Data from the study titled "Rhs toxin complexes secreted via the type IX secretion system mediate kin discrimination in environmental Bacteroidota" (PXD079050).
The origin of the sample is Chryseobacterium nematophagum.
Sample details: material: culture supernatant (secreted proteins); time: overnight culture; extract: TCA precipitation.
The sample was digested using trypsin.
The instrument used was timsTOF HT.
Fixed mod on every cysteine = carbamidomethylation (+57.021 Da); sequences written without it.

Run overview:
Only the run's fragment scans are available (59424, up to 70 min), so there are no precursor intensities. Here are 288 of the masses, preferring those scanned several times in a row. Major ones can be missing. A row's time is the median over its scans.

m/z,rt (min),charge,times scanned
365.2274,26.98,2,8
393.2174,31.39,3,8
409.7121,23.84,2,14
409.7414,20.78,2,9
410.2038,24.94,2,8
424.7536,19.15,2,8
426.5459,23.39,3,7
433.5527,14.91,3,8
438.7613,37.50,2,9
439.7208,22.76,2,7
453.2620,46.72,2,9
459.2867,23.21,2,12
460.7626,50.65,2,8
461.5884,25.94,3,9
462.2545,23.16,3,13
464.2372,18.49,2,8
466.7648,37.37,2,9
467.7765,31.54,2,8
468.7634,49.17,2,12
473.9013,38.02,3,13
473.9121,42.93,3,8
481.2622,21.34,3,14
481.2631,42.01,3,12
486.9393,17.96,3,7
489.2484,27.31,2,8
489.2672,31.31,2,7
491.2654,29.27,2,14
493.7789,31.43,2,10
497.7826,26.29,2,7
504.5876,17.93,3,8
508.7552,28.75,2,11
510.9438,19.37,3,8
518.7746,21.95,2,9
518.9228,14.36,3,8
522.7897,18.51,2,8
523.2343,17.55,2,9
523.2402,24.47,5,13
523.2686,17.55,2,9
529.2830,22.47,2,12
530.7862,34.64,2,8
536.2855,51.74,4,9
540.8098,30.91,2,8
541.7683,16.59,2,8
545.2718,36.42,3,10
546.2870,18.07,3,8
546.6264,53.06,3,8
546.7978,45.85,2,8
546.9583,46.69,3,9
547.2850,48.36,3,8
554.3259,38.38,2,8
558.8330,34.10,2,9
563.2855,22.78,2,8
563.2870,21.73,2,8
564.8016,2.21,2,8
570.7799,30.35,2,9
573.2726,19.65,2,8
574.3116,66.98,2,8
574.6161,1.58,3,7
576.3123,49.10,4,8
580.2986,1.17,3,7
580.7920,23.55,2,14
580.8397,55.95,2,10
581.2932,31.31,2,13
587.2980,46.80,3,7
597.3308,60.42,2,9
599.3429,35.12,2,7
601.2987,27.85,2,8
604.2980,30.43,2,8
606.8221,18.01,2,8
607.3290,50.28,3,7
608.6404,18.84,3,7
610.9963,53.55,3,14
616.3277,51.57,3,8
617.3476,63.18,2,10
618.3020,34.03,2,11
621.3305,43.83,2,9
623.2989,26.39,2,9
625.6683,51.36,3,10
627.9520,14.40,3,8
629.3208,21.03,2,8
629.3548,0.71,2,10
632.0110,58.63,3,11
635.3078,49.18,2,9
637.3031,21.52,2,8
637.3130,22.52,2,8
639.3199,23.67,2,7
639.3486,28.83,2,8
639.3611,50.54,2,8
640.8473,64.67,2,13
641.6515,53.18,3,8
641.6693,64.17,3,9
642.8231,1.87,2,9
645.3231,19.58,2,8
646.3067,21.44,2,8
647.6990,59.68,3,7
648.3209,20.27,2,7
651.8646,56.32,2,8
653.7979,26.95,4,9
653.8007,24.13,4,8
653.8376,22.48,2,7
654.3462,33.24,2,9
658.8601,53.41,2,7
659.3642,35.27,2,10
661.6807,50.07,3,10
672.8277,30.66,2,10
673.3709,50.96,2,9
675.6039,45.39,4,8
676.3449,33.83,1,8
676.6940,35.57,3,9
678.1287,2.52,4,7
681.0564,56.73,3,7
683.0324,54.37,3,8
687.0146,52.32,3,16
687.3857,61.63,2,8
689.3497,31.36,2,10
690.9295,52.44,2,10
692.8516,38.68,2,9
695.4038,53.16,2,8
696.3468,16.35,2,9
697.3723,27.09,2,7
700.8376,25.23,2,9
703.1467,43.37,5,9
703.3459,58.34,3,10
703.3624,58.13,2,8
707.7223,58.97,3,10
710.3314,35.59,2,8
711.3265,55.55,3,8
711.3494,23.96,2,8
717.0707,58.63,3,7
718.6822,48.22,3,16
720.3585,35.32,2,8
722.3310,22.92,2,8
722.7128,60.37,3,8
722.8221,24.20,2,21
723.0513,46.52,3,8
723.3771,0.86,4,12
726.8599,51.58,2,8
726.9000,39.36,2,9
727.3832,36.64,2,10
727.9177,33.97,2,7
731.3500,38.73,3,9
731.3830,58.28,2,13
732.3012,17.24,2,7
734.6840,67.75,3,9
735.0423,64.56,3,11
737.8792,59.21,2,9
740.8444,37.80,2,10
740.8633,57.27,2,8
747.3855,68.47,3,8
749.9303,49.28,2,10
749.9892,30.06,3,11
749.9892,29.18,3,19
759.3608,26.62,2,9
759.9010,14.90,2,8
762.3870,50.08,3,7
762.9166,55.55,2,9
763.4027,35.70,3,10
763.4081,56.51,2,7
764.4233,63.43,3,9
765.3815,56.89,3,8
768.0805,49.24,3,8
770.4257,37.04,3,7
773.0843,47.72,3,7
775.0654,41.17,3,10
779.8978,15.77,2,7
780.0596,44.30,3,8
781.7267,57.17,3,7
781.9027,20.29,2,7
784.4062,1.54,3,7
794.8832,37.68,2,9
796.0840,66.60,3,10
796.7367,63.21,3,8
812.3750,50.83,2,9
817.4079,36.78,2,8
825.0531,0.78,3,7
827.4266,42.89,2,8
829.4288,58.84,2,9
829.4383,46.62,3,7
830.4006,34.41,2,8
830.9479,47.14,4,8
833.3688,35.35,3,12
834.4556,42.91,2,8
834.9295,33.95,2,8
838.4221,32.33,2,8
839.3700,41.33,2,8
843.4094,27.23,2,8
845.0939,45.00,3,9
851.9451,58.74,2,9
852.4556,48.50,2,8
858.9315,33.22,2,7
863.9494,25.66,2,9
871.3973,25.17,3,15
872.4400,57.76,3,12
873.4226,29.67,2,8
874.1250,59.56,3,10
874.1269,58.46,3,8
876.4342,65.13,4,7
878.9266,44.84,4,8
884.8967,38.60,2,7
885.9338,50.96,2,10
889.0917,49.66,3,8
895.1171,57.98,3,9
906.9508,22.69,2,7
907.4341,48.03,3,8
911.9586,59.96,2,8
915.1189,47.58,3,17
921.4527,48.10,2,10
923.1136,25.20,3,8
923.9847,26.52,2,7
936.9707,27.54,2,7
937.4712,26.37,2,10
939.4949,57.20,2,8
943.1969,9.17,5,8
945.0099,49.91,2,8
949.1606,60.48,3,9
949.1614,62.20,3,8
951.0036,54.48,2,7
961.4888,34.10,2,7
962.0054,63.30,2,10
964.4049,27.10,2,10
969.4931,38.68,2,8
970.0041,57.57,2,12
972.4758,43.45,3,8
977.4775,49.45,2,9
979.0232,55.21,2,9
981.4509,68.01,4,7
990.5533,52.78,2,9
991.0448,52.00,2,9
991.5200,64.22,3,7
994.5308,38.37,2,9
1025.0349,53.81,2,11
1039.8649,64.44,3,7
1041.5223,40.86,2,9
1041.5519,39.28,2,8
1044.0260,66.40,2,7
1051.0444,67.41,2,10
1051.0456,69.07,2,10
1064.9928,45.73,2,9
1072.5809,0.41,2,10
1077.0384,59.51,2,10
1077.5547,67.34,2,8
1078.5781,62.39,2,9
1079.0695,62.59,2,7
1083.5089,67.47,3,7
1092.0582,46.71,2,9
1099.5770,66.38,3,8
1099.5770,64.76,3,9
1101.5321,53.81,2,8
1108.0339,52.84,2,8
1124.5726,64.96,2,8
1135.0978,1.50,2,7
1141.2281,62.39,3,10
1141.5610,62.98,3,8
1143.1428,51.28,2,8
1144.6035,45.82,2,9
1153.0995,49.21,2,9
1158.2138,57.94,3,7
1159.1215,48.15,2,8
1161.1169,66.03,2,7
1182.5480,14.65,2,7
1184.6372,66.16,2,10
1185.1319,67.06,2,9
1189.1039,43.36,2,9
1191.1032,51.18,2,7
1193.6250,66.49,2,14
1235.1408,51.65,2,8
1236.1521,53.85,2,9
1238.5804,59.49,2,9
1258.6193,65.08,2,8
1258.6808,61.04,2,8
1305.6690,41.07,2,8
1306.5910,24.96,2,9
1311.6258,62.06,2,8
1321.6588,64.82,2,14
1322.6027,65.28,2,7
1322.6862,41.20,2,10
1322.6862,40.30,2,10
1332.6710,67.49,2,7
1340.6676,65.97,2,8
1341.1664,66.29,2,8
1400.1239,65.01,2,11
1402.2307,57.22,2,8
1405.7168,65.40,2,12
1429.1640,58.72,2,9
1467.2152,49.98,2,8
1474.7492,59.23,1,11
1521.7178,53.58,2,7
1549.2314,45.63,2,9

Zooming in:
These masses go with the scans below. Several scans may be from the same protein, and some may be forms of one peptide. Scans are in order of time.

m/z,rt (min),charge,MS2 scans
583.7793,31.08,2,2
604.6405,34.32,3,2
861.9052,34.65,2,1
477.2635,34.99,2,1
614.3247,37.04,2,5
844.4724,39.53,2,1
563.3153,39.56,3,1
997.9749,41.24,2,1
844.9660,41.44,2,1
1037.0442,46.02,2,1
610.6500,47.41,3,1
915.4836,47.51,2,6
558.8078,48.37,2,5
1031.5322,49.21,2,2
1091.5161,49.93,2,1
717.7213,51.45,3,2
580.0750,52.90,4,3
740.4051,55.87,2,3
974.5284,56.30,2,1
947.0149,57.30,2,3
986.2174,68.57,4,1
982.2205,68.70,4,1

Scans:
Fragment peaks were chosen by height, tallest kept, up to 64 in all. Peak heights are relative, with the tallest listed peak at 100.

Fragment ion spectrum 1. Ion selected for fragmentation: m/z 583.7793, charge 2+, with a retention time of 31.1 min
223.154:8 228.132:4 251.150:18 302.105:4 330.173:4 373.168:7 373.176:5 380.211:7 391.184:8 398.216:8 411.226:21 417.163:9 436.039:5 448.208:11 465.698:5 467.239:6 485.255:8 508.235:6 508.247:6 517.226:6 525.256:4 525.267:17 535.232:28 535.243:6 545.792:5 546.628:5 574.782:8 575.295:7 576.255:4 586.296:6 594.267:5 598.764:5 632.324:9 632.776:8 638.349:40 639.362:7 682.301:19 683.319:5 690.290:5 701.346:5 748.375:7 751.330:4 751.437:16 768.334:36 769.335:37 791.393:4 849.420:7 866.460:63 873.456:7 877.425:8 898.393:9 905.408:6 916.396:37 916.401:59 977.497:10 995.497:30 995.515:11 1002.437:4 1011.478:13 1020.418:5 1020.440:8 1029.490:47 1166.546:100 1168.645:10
Interpreted peaks: a_2 = 223.15; b_2 = 251.15; y_3-H2O = 373.17; b_3-H2O = 380.21; y_3 = 391.18; b_3 = 398.22; y_4 = 448.21; b_4-H2O = 467.24; b_4 = 485.26; y_5-H2O = 517.23; y_5 = 535.23; parent-H2O 2+ = 574.78; b_5 = 632.32; y_6 = 682.30; b_6-H2O = 701.35; y_7-H2O = 751.33; y_7 = 769.34; y_8-H2O = 898.39; b_8 = 905.41; y_8 = 916.40; b_9-H2O = 1002.44; y_9-H2O = 1011.48; b_9 = 1020.44; y_9 = 1029.49; parent = 1166.55
Peptide call: HLFSFSGEDK (firm)
From: Nitrilase family protein (D1632_01385, A0A3M7LEY3)

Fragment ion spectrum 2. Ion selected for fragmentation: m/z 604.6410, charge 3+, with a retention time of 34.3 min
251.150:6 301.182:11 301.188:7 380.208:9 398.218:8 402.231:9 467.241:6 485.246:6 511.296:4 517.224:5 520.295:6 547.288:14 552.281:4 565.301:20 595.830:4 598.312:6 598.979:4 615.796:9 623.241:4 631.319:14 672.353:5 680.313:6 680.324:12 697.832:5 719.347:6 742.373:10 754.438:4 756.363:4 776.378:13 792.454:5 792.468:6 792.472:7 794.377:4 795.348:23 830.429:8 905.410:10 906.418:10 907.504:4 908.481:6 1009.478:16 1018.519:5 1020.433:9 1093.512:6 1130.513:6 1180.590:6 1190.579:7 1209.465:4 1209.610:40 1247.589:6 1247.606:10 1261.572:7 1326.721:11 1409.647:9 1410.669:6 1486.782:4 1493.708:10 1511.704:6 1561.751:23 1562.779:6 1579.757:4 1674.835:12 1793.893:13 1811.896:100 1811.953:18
Relative to scan 1, the neutral mass is about 645.36 Da heavier. The peaks in common include scan 1's b_2, b_3, b_4, b_8 and b_9. Moved by the same mass: that scan's y_5 to 1180.59 (y_11 here), y_8 to 1561.75 (y_14 here), y_9 to 1674.84 (y_15 here).
Interpreted peaks: b_2 = 251.15; y_3 = 301.19; b_3-H2O = 380.21; b_3 = 398.22; y_4 = 402.23; b_4-H2O = 467.24; b_4 = 485.25; y_10 2+ = 547.29; y_5 = 565.30; b_11-NH3 2+ = 615.80; b_6 = 719.35; b_13 2+ = 756.36; b_7 = 776.38; y_7 = 792.47; b_8 = 905.41; b_8 13C = 906.42; y_8 = 907.50; y_9-H2O = 1018.52; b_9 = 1020.43; b_10-H2O = 1130.51; y_11 = 1180.59; b_11 = 1247.61; b_12 = 1410.67; b_13-H2O = 1493.71; b_13 = 1511.70; y_14 = 1561.75; y_15 = 1674.84; parent = 1811.90
Peptide call: HLFSFSGEDKVYTPGK (firm)
From: Nitrilase family protein (D1632_01385, A0A3M7LEY3)

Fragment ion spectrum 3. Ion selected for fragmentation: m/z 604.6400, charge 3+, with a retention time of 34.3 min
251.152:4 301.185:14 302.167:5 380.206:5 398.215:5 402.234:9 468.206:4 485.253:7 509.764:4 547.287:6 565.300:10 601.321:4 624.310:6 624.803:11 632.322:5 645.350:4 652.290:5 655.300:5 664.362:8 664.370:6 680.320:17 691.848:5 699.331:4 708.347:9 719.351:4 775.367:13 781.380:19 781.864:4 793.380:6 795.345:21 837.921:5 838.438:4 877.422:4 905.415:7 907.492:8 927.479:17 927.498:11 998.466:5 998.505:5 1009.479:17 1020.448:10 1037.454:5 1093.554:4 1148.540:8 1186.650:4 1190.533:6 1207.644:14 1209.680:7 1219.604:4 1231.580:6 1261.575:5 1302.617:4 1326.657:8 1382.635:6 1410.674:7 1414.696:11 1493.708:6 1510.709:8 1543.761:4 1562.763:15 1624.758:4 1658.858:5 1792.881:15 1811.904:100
The same precursor as scan 2 and at about the same time. The peaks in common include scan 2's b_8, b_9, b_12, y_3, y_4, y_5, y_8 and y_10 2+.
Interpreted peaks: b_2 = 251.15; y_3 = 301.19; b_3-H2O = 380.21; b_3 = 398.22; y_4 = 402.23; b_4 = 485.25; y_9-H2O 2+ = 509.76; y_10 2+ = 547.29; y_5 = 565.30; b_11 2+ = 624.31; b_5 = 632.32; y_6 = 664.37; y_13-NH3 2+ = 699.33; b_6 = 719.35; y_14 2+ = 781.38; y_15 2+ = 837.92; a_8 = 877.42; b_8 = 905.42; y_8 = 907.49; b_9 = 1020.45; y_10 = 1093.55; b_10 = 1148.54; b_12 = 1410.67; y_13 = 1414.70; b_13-H2O = 1493.71; y_14-H2O = 1543.76; parent = 1811.90
Peptide call: HLFSFSGEDKVYTPGK (firm)
From: Nitrilase family protein (D1632_01385, A0A3M7LEY3)

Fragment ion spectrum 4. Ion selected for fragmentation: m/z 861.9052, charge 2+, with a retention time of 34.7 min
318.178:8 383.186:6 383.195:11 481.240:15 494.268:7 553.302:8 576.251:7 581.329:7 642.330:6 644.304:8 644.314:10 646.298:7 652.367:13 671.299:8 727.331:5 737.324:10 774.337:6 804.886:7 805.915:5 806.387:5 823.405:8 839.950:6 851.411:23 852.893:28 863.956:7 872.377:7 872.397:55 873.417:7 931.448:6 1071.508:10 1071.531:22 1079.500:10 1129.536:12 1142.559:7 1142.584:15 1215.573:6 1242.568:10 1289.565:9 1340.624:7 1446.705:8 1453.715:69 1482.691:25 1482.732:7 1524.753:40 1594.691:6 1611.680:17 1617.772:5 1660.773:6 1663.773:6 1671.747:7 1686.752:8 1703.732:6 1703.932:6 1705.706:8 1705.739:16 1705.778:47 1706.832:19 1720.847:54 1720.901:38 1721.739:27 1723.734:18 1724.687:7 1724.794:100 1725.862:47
Interpreted peaks: y_3 = 318.18; y_4 = 481.24; y_5 = 644.30; b_8 = 851.41; parent-H2O 2+ = 852.89; y_7 = 872.40; b_10 = 1079.50; y_10 = 1129.54; b_11 = 1242.57; y_11 = 1289.57; y_14 = 1594.69
Peptide call: KSAFCGSIPMYYNGK (firm)
From: Nitrilase family protein (D1632_01385, A0A3M7LEY3)

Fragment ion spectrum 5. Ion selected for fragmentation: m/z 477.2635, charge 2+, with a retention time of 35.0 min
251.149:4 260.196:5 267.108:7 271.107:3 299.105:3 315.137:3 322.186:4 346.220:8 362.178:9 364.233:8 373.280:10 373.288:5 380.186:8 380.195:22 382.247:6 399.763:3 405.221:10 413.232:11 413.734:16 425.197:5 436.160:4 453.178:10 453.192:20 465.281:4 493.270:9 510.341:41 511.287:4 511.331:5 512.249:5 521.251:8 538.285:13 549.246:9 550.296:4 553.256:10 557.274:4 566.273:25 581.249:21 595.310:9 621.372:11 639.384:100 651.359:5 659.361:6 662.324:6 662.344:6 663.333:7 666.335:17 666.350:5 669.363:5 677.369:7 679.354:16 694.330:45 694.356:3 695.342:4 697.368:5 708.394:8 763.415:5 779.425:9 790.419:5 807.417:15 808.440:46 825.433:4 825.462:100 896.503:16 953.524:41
Interpreted peaks: internal-HL = 251.15; y_2 = 260.20; internal-EH = 267.11; internal-HLL = 364.23; y_3 = 373.28; internal-EHL = 380.20; y_6 2+ = 413.23; internal-WEH = 453.19; y_4 = 510.34; a_5 = 553.26; internal-WEHL = 566.27; b_5 = 581.25; y_5-H2O = 621.37; y_5 = 639.38; a_6 = 666.34; b_6 = 694.33; a_7 = 779.43; b_7 = 807.42; y_6-NH3 = 808.44; y_6 = 825.46; y_7 = 896.50; parent = 953.52
Peptide call: GAWEHLLK (firm)
From: Nitrilase family protein (D1632_01385, A0A3M7LEY3)

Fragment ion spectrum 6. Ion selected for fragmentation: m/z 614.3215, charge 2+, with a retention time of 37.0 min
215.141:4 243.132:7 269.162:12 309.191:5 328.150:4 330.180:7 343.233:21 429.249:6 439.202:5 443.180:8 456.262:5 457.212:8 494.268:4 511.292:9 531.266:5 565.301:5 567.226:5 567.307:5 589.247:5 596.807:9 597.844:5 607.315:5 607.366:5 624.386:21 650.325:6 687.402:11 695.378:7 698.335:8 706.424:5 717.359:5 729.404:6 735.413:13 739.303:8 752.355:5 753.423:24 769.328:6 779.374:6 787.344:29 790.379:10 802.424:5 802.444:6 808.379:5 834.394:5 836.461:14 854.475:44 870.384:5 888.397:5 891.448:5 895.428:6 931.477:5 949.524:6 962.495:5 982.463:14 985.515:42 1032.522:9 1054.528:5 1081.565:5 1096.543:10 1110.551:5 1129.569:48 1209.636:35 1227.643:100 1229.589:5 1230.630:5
Interpreted peaks: a_2 = 215.14; b_2 = 243.13; y_2 = 269.16; b_4-H2O = 457.21; y_4-NH3 = 494.27; y_4 = 511.29; y_5-NH3 = 607.37; y_5 = 624.39; b_6 = 717.36; y_6-H2O = 735.41; y_6 = 753.42; y_7-H2O = 836.46; y_7 = 854.48; y_8 = 985.52; y_9-NH3 = 1081.57; b_9 = 1096.54; parent = 1227.64
Peptide call: ELMTEIKNHL (firm)
From: Porphobilinogen deaminase (hemC, A0A3M7LFG6)

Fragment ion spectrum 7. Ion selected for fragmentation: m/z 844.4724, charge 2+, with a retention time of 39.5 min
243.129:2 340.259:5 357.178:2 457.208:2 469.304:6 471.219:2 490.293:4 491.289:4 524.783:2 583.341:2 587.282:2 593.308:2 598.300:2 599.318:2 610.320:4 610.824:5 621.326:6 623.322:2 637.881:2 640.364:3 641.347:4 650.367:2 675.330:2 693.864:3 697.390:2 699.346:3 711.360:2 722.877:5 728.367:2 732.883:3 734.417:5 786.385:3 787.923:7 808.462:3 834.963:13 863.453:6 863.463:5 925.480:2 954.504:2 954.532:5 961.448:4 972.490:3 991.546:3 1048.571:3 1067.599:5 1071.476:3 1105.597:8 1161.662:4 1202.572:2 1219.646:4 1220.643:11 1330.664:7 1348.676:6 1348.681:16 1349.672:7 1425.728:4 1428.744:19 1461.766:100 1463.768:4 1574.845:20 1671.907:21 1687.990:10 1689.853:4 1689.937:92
Interpreted peaks: b_3 = 340.26; internal-LEN = 357.18; b_4 = 469.30; y_4 = 490.29; y_9 2+ = 524.78; b_5 = 583.34; y_11 2+ = 610.32; y_11 2+ 13C = 610.82; y_5 = 621.33; b_6 = 640.36; b_12-H2O 2+ = 641.35; b_7 = 697.39; y_13-NH3 2+ = 722.88; y_6 = 734.42; y_14 2+ = 787.92; b_8-NH3 = 808.46; y_7 = 863.45; b_9 = 954.53; y_8 = 991.55; y_9 = 1048.57; b_10 = 1067.60; y_10 = 1105.60; y_11 = 1219.65; y_12-H2O = 1330.66; y_12 = 1348.68; y_12 13C = 1349.67; b_13 = 1428.74; y_13 = 1461.77; y_14 = 1574.85
Peptide call: IILENGGKELMTEIK (firm)
From: Porphobilinogen deaminase (hemC, A0A3M7LFG6)

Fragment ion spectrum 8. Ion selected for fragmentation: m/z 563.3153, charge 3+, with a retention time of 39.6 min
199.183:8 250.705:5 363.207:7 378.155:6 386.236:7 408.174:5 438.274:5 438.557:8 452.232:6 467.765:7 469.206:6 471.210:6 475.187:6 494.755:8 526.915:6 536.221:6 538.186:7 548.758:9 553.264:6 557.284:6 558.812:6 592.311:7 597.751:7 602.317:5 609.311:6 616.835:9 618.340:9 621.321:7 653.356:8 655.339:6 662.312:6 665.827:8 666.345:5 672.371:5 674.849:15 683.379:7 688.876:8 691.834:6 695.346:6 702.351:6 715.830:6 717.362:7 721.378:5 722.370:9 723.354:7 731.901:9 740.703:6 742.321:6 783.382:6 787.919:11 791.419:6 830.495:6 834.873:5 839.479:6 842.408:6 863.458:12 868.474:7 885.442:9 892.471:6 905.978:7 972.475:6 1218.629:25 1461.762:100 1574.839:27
The same neutral mass as scan 7, at another charge and at about the same time. Recurring here: scan 7's y_5, y_7, y_13, y_14 and y_14 2+.
Interpreted peaks: a_2 = 199.18; y_5 = 621.32; y_12-H2O 2+ = 665.83; y_12 2+ = 674.85; y_13-H2O 2+ = 722.37; y_14 2+ = 787.92; y_7 = 863.46; y_13 = 1461.76; y_14 = 1574.84
Peptide call: IILENGGKELMTEIK (fair)
From: Porphobilinogen deaminase (hemC, A0A3M7LFG6), if the peptide is right

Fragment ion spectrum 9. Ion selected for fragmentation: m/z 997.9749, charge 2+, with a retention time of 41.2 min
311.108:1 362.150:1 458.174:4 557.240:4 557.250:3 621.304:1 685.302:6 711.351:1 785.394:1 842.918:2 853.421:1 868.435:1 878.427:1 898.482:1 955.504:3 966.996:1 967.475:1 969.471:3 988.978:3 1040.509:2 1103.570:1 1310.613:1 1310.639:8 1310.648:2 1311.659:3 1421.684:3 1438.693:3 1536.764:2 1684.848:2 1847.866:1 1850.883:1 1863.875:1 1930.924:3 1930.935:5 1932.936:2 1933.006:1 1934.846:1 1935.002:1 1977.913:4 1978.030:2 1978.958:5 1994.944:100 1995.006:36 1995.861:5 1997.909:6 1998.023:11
Interpreted peaks: b_2 = 311.11; b_3 = 458.17; b_4 = 557.24; b_5-CH4SO = 621.30; b_5 = 685.30; y_5-NH3 = 711.35; y_6 = 785.39; y_14 2+ = 842.92; y_7 = 898.48; parent-H2O 2+ = 988.98; y_11 = 1310.64; y_12-NH3 = 1421.68; y_12 = 1438.69; y_14 = 1684.85; y_15 = 1847.87; parent = 1994.94
Peptide call: M(+15.99)YFVQPDAEIGFYDKR (good)
From: Nitrilase family protein (D1632_01385, A0A3M7LEY3)

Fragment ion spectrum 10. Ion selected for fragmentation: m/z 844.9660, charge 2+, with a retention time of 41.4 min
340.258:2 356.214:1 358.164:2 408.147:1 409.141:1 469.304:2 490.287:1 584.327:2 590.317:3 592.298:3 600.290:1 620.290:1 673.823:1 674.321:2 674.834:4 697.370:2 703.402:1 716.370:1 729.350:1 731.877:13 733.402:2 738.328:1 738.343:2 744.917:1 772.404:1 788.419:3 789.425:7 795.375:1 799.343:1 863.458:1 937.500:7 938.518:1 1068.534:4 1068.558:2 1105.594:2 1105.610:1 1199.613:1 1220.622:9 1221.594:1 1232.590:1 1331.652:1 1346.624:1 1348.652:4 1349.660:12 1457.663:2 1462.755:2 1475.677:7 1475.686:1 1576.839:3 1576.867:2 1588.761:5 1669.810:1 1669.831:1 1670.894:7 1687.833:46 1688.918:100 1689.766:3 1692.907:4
Relative to scan 7, the neutral mass is about 0.99 Da heavier. Recurring here: scan 7's b_3, b_4, y_4, y_7 and y_10. Shifted by that mass, divided by the ion's charge: that scan's b_5 to 584.33, y_11 to 1220.62, y_12 to 1349.66, y_13 to 1462.76, y_14 2+ to 788.42.
Interpreted peaks: b_3 = 340.26; b_4 = 469.30; y_4 = 490.29; b_5 = 584.33; y_13 2+ = 731.88; y_14 2+ = 788.42; y_7 = 863.46; b_9-H2O = 937.50; y_10 = 1105.59; y_11 = 1220.62; y_12-H2O = 1331.65; y_12 = 1349.66; y_13 = 1462.76; parent = 1688.92
Peptide call: IILEN(+0.98)GGKELMTEIK (firm)
From: Porphobilinogen deaminase (hemC, A0A3M7LFG6)

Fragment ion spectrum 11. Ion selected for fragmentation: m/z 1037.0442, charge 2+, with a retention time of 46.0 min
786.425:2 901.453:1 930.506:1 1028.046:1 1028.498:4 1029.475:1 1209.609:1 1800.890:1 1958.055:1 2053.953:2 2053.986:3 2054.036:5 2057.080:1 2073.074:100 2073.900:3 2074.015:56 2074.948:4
Interpreted peaks: y_6 = 786.43; y_7 = 901.45; b_8 = 930.51; parent-H2O 2+ = 1028.05; y_16 = 1958.06; parent = 2073.07
Peptide call: DKLANFQLIEDQLQNQR (good)
From: Nitrilase family protein (D1632_01385, A0A3M7LEY3)

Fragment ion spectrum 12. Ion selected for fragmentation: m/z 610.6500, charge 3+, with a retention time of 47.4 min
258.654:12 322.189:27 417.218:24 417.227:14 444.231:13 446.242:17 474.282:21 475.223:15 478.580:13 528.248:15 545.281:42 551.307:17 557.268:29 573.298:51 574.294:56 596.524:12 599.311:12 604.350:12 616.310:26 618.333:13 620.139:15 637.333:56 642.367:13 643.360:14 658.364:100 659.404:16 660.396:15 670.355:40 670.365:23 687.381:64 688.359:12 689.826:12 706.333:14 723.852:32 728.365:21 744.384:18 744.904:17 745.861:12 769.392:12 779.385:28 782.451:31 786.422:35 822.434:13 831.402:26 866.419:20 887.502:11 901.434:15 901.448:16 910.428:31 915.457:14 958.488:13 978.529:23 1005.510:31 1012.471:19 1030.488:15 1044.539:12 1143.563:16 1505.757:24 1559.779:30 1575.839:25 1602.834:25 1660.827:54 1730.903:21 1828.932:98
Interpreted peaks: y_3 = 417.22; b_4 = 446.24; y_4-NH3 = 528.25; y_4 = 545.28; b_5-NH3 = 557.27; b_5 = 574.29; y_5 = 658.36; b_6-NH3 = 670.36; b_6 = 687.38; y_6-NH3 = 769.39; b_7-H2O = 782.45; y_6 = 786.42; y_7 = 901.45; y_8-H2O = 1012.47; y_8 = 1030.49; b_9 = 1044.54; y_9 = 1143.56
Peptide call: LANFQLIEDQLQNQR (good)
From: Nitrilase family protein (D1632_01385, A0A3M7LEY3)

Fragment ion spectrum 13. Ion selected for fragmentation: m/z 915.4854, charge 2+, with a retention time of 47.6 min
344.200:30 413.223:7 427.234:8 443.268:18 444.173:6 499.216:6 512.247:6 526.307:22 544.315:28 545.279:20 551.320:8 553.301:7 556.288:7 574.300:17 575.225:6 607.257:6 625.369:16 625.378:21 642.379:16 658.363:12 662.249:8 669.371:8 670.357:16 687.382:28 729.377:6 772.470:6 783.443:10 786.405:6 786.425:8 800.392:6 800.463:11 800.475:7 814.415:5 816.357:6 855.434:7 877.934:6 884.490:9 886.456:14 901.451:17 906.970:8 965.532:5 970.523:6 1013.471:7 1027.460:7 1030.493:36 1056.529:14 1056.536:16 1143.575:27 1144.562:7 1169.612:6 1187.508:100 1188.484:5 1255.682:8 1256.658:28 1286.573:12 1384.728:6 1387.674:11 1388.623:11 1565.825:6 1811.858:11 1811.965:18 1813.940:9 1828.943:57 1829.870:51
Same neutral mass as scan 12, at another charge and at about the same time. Shared peaks include that scan's b_5, b_6, y_4, y_5, y_6, y_7, y_8 and y_9.
Interpreted peaks: y_4 = 545.28; b_5-H2O = 556.29; b_5 = 574.30; y_5 = 658.36; b_6-H2O = 669.37; b_6-NH3 = 670.36; b_6 = 687.38; a_7 = 772.47; b_7-NH3 = 783.44; y_6 = 786.43; b_7 = 800.46; y_13-H2O 2+ = 814.42; y_7 = 901.45; parent-NH3 2+ = 906.97; y_8-NH3 = 1013.47; y_8 = 1030.49; y_9 = 1143.58; y_10 = 1256.66; y_11 = 1384.73
Peptide call: LANFQLIEDQLQNQR (firm)
From: Nitrilase family protein (D1632_01385, A0A3M7LEY3)

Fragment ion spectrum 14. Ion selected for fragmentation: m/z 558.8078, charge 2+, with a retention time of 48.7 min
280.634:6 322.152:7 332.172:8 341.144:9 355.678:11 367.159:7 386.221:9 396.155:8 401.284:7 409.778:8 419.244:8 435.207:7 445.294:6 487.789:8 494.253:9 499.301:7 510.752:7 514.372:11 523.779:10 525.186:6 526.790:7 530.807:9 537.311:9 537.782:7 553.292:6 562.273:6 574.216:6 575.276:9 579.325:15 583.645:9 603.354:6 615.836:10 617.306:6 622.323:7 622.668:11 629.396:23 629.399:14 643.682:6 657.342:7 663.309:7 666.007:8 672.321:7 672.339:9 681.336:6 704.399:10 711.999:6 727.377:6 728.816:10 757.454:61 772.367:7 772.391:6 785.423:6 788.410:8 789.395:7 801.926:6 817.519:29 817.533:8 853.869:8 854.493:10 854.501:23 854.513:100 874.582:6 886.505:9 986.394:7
Interpreted peaks: internal-PQD = 341.14; y_3 = 401.28; y_7-NH3 2+ = 419.24; y_4 = 514.37; y_5 = 629.40; y_6 = 757.45; y_7 = 854.51
Peptide call: DFPQDILIR (firm)
From: Porphobilinogen deaminase (hemC, A0A3M7LFG6)

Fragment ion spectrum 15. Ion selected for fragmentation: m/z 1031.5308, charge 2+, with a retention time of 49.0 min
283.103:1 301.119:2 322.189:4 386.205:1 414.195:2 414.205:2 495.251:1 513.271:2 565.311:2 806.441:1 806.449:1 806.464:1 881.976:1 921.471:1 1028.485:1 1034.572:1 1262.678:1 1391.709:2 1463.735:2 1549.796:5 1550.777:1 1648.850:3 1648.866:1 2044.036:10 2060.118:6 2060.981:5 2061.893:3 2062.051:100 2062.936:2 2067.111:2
Interpreted peaks: b_3-H2O = 283.10; b_3 = 301.12; y_2 = 322.19; a_4 = 386.21; b_4 = 414.20; b_5-H2O = 495.25; b_5 = 513.27; y_4 = 565.31; y_6 = 806.45; y_7 = 921.47; b_10 = 1028.49; y_8 = 1034.57; y_10 = 1262.68; y_11 = 1391.71; y_13 = 1549.80; y_14 = 1648.85; parent = 2062.05
Peptide call: EGNIVSAELDIDQLKDFR (firm)
From: Nitrilase family protein (D1632_01385, A0A3M7LEY3)

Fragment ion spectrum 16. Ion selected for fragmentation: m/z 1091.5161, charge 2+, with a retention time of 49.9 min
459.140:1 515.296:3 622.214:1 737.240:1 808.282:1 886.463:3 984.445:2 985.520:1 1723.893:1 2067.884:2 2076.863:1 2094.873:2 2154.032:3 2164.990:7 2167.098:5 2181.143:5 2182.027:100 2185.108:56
Interpreted peaks: b_4 = 459.14; y_4 = 515.30; b_5 = 622.21; b_6 = 737.24; b_7 = 808.28; y_7 = 886.46; y_8 = 985.52; y_14 = 1723.89; parent = 2182.03
Peptide call: NNDDYDAILYVANWPDKR (good)
From: Nitrilase family protein (D1632_01385, A0A3M7LEY3)

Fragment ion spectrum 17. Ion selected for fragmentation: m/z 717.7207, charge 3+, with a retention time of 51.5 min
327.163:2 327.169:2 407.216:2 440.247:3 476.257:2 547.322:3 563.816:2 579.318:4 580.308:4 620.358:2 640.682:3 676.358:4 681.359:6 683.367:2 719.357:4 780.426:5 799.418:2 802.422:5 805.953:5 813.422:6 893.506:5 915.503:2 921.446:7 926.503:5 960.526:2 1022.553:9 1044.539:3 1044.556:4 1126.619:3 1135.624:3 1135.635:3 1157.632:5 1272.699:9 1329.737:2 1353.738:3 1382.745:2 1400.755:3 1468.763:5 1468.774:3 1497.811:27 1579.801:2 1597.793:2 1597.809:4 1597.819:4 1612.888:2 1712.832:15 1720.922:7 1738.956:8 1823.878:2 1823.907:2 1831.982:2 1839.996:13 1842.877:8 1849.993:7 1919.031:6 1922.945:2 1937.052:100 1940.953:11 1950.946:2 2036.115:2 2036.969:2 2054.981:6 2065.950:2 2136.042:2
Interpreted peaks: internal-PTQ = 327.17; internal-PTQL = 440.25; y_4 = 580.31; y_5 = 681.36; y_6 = 780.43; y_13 2+ = 805.95; y_7 = 893.51; b_16-H2O 2+ = 915.50; y_16-NH3 2+ = 960.53; y_8 = 1022.55; y_9 = 1135.64; y_10 = 1272.70; y_11-H2O = 1382.75; y_11 = 1400.76; y_12 = 1497.81; y_14-H2O = 1720.92; y_14 = 1738.96; y_15 = 1840.00; y_16-H2O = 1919.03; y_16 = 1937.05; y_17 = 2036.12
Peptide call: DVPTQLPQHIELVTYLER (firm)
From: Porphobilinogen deaminase (hemC, A0A3M7LFG6)

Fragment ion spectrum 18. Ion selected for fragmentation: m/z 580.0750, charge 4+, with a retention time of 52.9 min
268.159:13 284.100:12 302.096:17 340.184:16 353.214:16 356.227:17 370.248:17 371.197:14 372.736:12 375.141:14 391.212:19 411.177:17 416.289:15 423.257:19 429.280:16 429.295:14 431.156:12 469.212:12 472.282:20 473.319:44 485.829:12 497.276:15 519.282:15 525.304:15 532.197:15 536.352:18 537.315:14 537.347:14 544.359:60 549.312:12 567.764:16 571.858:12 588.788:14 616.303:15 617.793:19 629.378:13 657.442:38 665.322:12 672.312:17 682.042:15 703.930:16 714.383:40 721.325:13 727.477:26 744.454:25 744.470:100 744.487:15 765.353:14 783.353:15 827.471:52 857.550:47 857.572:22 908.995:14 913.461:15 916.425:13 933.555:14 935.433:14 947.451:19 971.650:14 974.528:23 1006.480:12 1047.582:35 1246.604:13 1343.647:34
Interpreted peaks: internal-EGD = 302.10; b_3-NH3 = 353.21; b_3 = 370.25; y_7 2+ = 372.74; b_7-NH3 2+ = 391.21; y_8 2+ = 429.28; y_4 = 473.32; y_9 2+ = 485.83; y_10 2+ = 536.35; y_5 = 544.36; y_11 2+ = 571.86; y_12 2+ = 629.38; y_6 = 657.44; b_12-H2O 2+ = 665.32; y_7 = 744.47; y_8 = 857.55; b_8 = 913.46; y_18 2+ = 974.53; b_11 = 1246.60
Peptide call: LQKLEEGDFDATILSLAGIKR (firm)
From: Porphobilinogen deaminase (hemC, A0A3M7LFG6)

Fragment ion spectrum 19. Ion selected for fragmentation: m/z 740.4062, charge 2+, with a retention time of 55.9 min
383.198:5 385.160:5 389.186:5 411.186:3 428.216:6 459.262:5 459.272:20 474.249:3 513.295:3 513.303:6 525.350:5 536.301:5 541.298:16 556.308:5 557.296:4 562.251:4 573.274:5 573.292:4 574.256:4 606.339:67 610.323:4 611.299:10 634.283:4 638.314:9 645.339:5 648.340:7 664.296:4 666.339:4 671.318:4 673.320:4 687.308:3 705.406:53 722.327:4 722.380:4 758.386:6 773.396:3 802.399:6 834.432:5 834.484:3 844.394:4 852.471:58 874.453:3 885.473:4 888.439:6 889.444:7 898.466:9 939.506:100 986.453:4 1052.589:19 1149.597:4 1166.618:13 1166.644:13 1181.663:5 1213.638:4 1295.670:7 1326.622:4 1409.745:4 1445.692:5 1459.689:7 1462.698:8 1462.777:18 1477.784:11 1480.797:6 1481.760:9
Interpreted peaks: b_4-NH3 = 411.19; b_4 = 428.22; y_4 = 459.27; a_5 = 513.30; b_5 = 541.30; y_5 = 606.34; b_6-H2O = 610.32; b_6-NH3 = 611.30; y_11 2+ = 648.34; y_6 = 705.41; b_7-NH3 = 758.39; y_7 = 852.47; b_8 = 874.45; y_8 = 939.51; y_9 = 1052.59; y_10-NH3 = 1149.60; y_10 = 1166.64; y_11 = 1295.67
Peptide call: AIENLSFVFGLNR (firm)
From: Nitrilase family protein (D1632_01385, A0A3M7LEY3)

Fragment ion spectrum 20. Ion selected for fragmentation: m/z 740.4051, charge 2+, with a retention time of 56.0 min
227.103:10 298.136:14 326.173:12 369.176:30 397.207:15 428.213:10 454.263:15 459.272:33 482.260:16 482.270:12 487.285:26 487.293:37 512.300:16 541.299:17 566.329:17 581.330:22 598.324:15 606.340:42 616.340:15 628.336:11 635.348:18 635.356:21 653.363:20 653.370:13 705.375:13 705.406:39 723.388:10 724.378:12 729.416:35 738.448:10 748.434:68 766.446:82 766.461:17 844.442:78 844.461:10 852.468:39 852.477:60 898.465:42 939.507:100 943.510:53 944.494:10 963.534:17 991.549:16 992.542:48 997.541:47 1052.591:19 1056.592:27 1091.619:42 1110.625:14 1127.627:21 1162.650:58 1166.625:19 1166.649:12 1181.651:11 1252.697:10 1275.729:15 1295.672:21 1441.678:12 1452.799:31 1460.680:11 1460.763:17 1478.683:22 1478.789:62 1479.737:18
The same precursor as scan 19 and at about the same time. Recurring here: scan 19's y_4, y_5, y_6, y_7, y_8, y_9, y_10 and y_11.
Interpreted peaks: b_4 = 428.21; y_4 = 459.27; b_5 = 541.30; y_5 = 606.34; b_6 = 628.34; y_6 = 705.41; y_7 = 852.48; y_8 = 939.51; y_9 = 1052.59; y_10 = 1166.63; y_11 = 1295.67
Peptide call: AIENLSFVFGLNR (firm)
From: Nitrilase family protein (D1632_01385, A0A3M7LEY3)

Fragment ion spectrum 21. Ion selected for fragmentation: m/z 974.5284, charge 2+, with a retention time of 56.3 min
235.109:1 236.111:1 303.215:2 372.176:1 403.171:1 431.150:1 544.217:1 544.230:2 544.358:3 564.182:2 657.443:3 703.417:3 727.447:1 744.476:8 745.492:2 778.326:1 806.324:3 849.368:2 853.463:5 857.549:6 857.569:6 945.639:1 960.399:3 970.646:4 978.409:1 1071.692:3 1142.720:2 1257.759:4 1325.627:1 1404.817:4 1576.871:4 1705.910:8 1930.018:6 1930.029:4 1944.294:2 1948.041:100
Compared with scan 18, the neutral mass is about 369.23 Da lighter. The peaks in common include scan 18's y_5, y_6, y_7 and y_8. Moved by the same mass: that scan's b_8 to 544.23 (b_5 here).
Interpreted peaks: y_2 = 303.22; b_3 = 372.18; b_5 = 544.23; y_5 = 544.36; y_6 = 657.44; y_7-NH3 = 727.45; y_7 = 744.48; a_7 = 778.33; b_7 = 806.32; y_16 2+ = 853.46; y_8 = 857.55; b_9-H2O = 960.40; y_9 = 970.65; b_9 = 978.41; y_10 = 1071.69; y_11 = 1142.72; y_12 = 1257.76; y_13 = 1404.82; y_15 = 1576.87; y_16 = 1705.91; parent = 1948.04
Peptide call: LEEGDFDATILSLAGIKR (firm)
From: Porphobilinogen deaminase (hemC, A0A3M7LFG6)

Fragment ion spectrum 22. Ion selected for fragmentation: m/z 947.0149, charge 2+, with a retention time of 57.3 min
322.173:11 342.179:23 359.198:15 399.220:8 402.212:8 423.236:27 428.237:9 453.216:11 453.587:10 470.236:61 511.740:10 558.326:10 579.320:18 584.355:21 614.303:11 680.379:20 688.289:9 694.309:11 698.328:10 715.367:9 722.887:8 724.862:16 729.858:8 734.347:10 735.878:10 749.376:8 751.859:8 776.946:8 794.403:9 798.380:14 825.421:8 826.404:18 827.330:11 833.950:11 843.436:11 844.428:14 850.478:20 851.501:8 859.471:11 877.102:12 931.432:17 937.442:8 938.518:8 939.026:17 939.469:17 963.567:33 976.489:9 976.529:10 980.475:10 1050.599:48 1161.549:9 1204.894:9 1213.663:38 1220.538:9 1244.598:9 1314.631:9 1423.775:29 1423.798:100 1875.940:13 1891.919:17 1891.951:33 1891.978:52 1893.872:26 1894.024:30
Interpreted peaks: b_3 = 342.18; y_3 = 423.24; b_4-NH3 = 453.22; b_4 = 470.24; y_5 = 579.32; b_6 = 680.38; b_7-H2O = 825.42; b_7-NH3 = 826.40; b_7 = 843.44; y_8 = 850.48; y_9 = 963.57; y_10 = 1050.60; b_11 = 1213.66; y_13 = 1423.80
Peptide call: NLNQPLYSLGITGVFTR (firm)
From: Porphobilinogen deaminase (hemC, A0A3M7LFG6)

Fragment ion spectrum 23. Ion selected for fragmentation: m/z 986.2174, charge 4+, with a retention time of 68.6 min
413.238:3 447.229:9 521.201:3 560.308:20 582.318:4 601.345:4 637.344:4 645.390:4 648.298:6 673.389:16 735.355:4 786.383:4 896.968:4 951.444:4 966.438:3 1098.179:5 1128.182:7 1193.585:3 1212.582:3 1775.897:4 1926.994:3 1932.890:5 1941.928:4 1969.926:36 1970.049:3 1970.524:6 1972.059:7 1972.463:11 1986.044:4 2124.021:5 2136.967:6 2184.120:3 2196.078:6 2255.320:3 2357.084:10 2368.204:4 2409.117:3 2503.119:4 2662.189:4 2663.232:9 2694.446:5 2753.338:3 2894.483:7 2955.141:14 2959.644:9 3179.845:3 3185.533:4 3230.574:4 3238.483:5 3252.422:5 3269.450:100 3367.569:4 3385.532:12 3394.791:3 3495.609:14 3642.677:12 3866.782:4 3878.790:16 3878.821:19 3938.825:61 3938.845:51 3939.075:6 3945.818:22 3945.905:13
Interpreted peaks: b_4 = 447.23; b_5 = 560.31; b_6 = 673.39; y_15 2+ = 896.97; y_29 3+ = 1128.18; b_10 = 1193.59; y_15-NH3 = 1775.90; y_20 = 2357.08; y_23 = 2662.19; y_28-NH3 = 3252.42; y_28 = 3269.45; y_30 = 3495.61; y_31 = 3642.68
Peptide call: ADIFLLPEM(+15.99)FSTGFCM(+15.99)DAAEVADRNEESLDFLKK (tentative)
From: Nitrilase family protein (D1632_01385, A0A3M7LEY3), if the peptide is right

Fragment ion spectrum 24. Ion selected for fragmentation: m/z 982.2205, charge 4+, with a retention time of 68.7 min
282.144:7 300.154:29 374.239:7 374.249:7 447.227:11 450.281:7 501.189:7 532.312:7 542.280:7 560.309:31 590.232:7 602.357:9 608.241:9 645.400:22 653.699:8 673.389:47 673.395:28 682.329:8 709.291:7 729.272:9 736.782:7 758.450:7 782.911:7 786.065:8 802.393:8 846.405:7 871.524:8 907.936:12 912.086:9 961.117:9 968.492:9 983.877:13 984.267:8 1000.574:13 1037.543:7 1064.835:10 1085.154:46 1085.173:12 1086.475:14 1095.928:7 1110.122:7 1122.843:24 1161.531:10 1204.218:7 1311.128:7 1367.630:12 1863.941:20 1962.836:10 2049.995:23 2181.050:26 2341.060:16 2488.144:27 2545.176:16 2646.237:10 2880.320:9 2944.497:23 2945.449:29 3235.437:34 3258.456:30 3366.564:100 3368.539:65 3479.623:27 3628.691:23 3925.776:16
Interpreted peaks: b_3-H2O = 282.14; b_3 = 300.15; b_4 = 447.23; a_5 = 532.31; b_5 = 560.31; internal-PEM(+15.99)FS = 608.24; a_6 = 645.40; b_6 = 673.40; internal-PEM(+15.99)FST = 709.29; y_13 2+ = 782.91; y_28 3+ = 1085.15; y_29 3+ = 1122.84; y_16 = 1863.94; y_18 = 2050.00; y_19 = 2181.05; y_20 = 2341.06; y_21 = 2488.14; y_22 = 2545.18; y_23 = 2646.24; y_25 = 2880.32; y_28-H2O = 3235.44; b_29-H2O = 3258.46; y_29 = 3366.56; y_30 = 3479.62
Peptide call: ADIFLLPEM(+15.99)FSTGFCMDAAEVADRNEESLDFLKK (good)
From: Nitrilase family protein (D1632_01385, A0A3M7LEY3)

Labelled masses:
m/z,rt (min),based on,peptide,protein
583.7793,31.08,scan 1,HLFSFSGEDK,Nitrilase family protein (A0A3M7LEY3)
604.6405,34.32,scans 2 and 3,HLFSFSGEDKVYTPGK,Nitrilase family protein (A0A3M7LEY3)
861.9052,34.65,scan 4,KSAFCGSIPMYYNGK,Nitrilase family protein (A0A3M7LEY3)
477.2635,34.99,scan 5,GAWEHLLK,Nitrilase family protein (A0A3M7LEY3)
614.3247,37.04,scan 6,ELMTEIKNHL,hemC
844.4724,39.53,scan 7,IILENGGKELMTEIK,hemC
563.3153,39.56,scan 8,IILENGGKELMTEIK (uncertain),"hemC, if the peptide is right"
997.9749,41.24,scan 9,M(+15.99)YFVQPDAEIGFYDKR,Nitrilase family protein (A0A3M7LEY3)
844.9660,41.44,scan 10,IILEN(+0.98)GGKELMTEIK,hemC
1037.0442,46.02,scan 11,DKLANFQLIEDQLQNQR,Nitrilase family protein (A0A3M7LEY3)
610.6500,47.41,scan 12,LANFQLIEDQLQNQR,Nitrilase family protein (A0A3M7LEY3)
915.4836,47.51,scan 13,LANFQLIEDQLQNQR,Nitrilase family protein (A0A3M7LEY3)
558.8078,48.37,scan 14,DFPQDILIR,hemC
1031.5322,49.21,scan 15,EGNIVSAELDIDQLKDFR,Nitrilase family protein (A0A3M7LEY3)
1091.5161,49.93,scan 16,NNDDYDAILYVANWPDKR,Nitrilase family protein (A0A3M7LEY3)
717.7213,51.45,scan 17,DVPTQLPQHIELVTYLER,hemC
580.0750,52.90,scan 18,LQKLEEGDFDATILSLAGIKR,hemC
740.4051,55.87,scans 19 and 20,AIENLSFVFGLNR,Nitrilase family protein (A0A3M7LEY3)
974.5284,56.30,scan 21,LEEGDFDATILSLAGIKR,hemC
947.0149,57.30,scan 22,NLNQPLYSLGITGVFTR,hemC
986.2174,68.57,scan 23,ADIFLLPEM(+15.99)FSTGFCM(+15.99)DAAEVADRNEESLDFLKK (uncertain),"Nitrilase family protein (A0A3M7LEY3), if the peptide is right"
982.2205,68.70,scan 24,ADIFLLPEM(+15.99)FSTGFCMDAAEVADRNEESLDFLKK,Nitrilase family protein (A0A3M7LEY3)

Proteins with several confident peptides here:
- Scans 1, 2, 3, 4, 5, 9, 11, 12, 13, 15, 16, 19, 20 and 24: 11 peptides of Nitrilase family protein (D1632_01385, A0A3M7LEY3). These scans cover residues 14-64, 70-84, 89-120, 148-165, 167-174, 177-189 and 217-234 of its 250 residues. Scan 23 may belong here too.
- Scans 6, 7, 10, 14, 17, 18, 21 and 22: 7 peptides of Porphobilinogen deaminase (hemC, A0A3M7LFG6). These scans cover residues 44-60, 80-106, 151-171 and 285-302 of its 302 residues. Scan 8 may belong here too.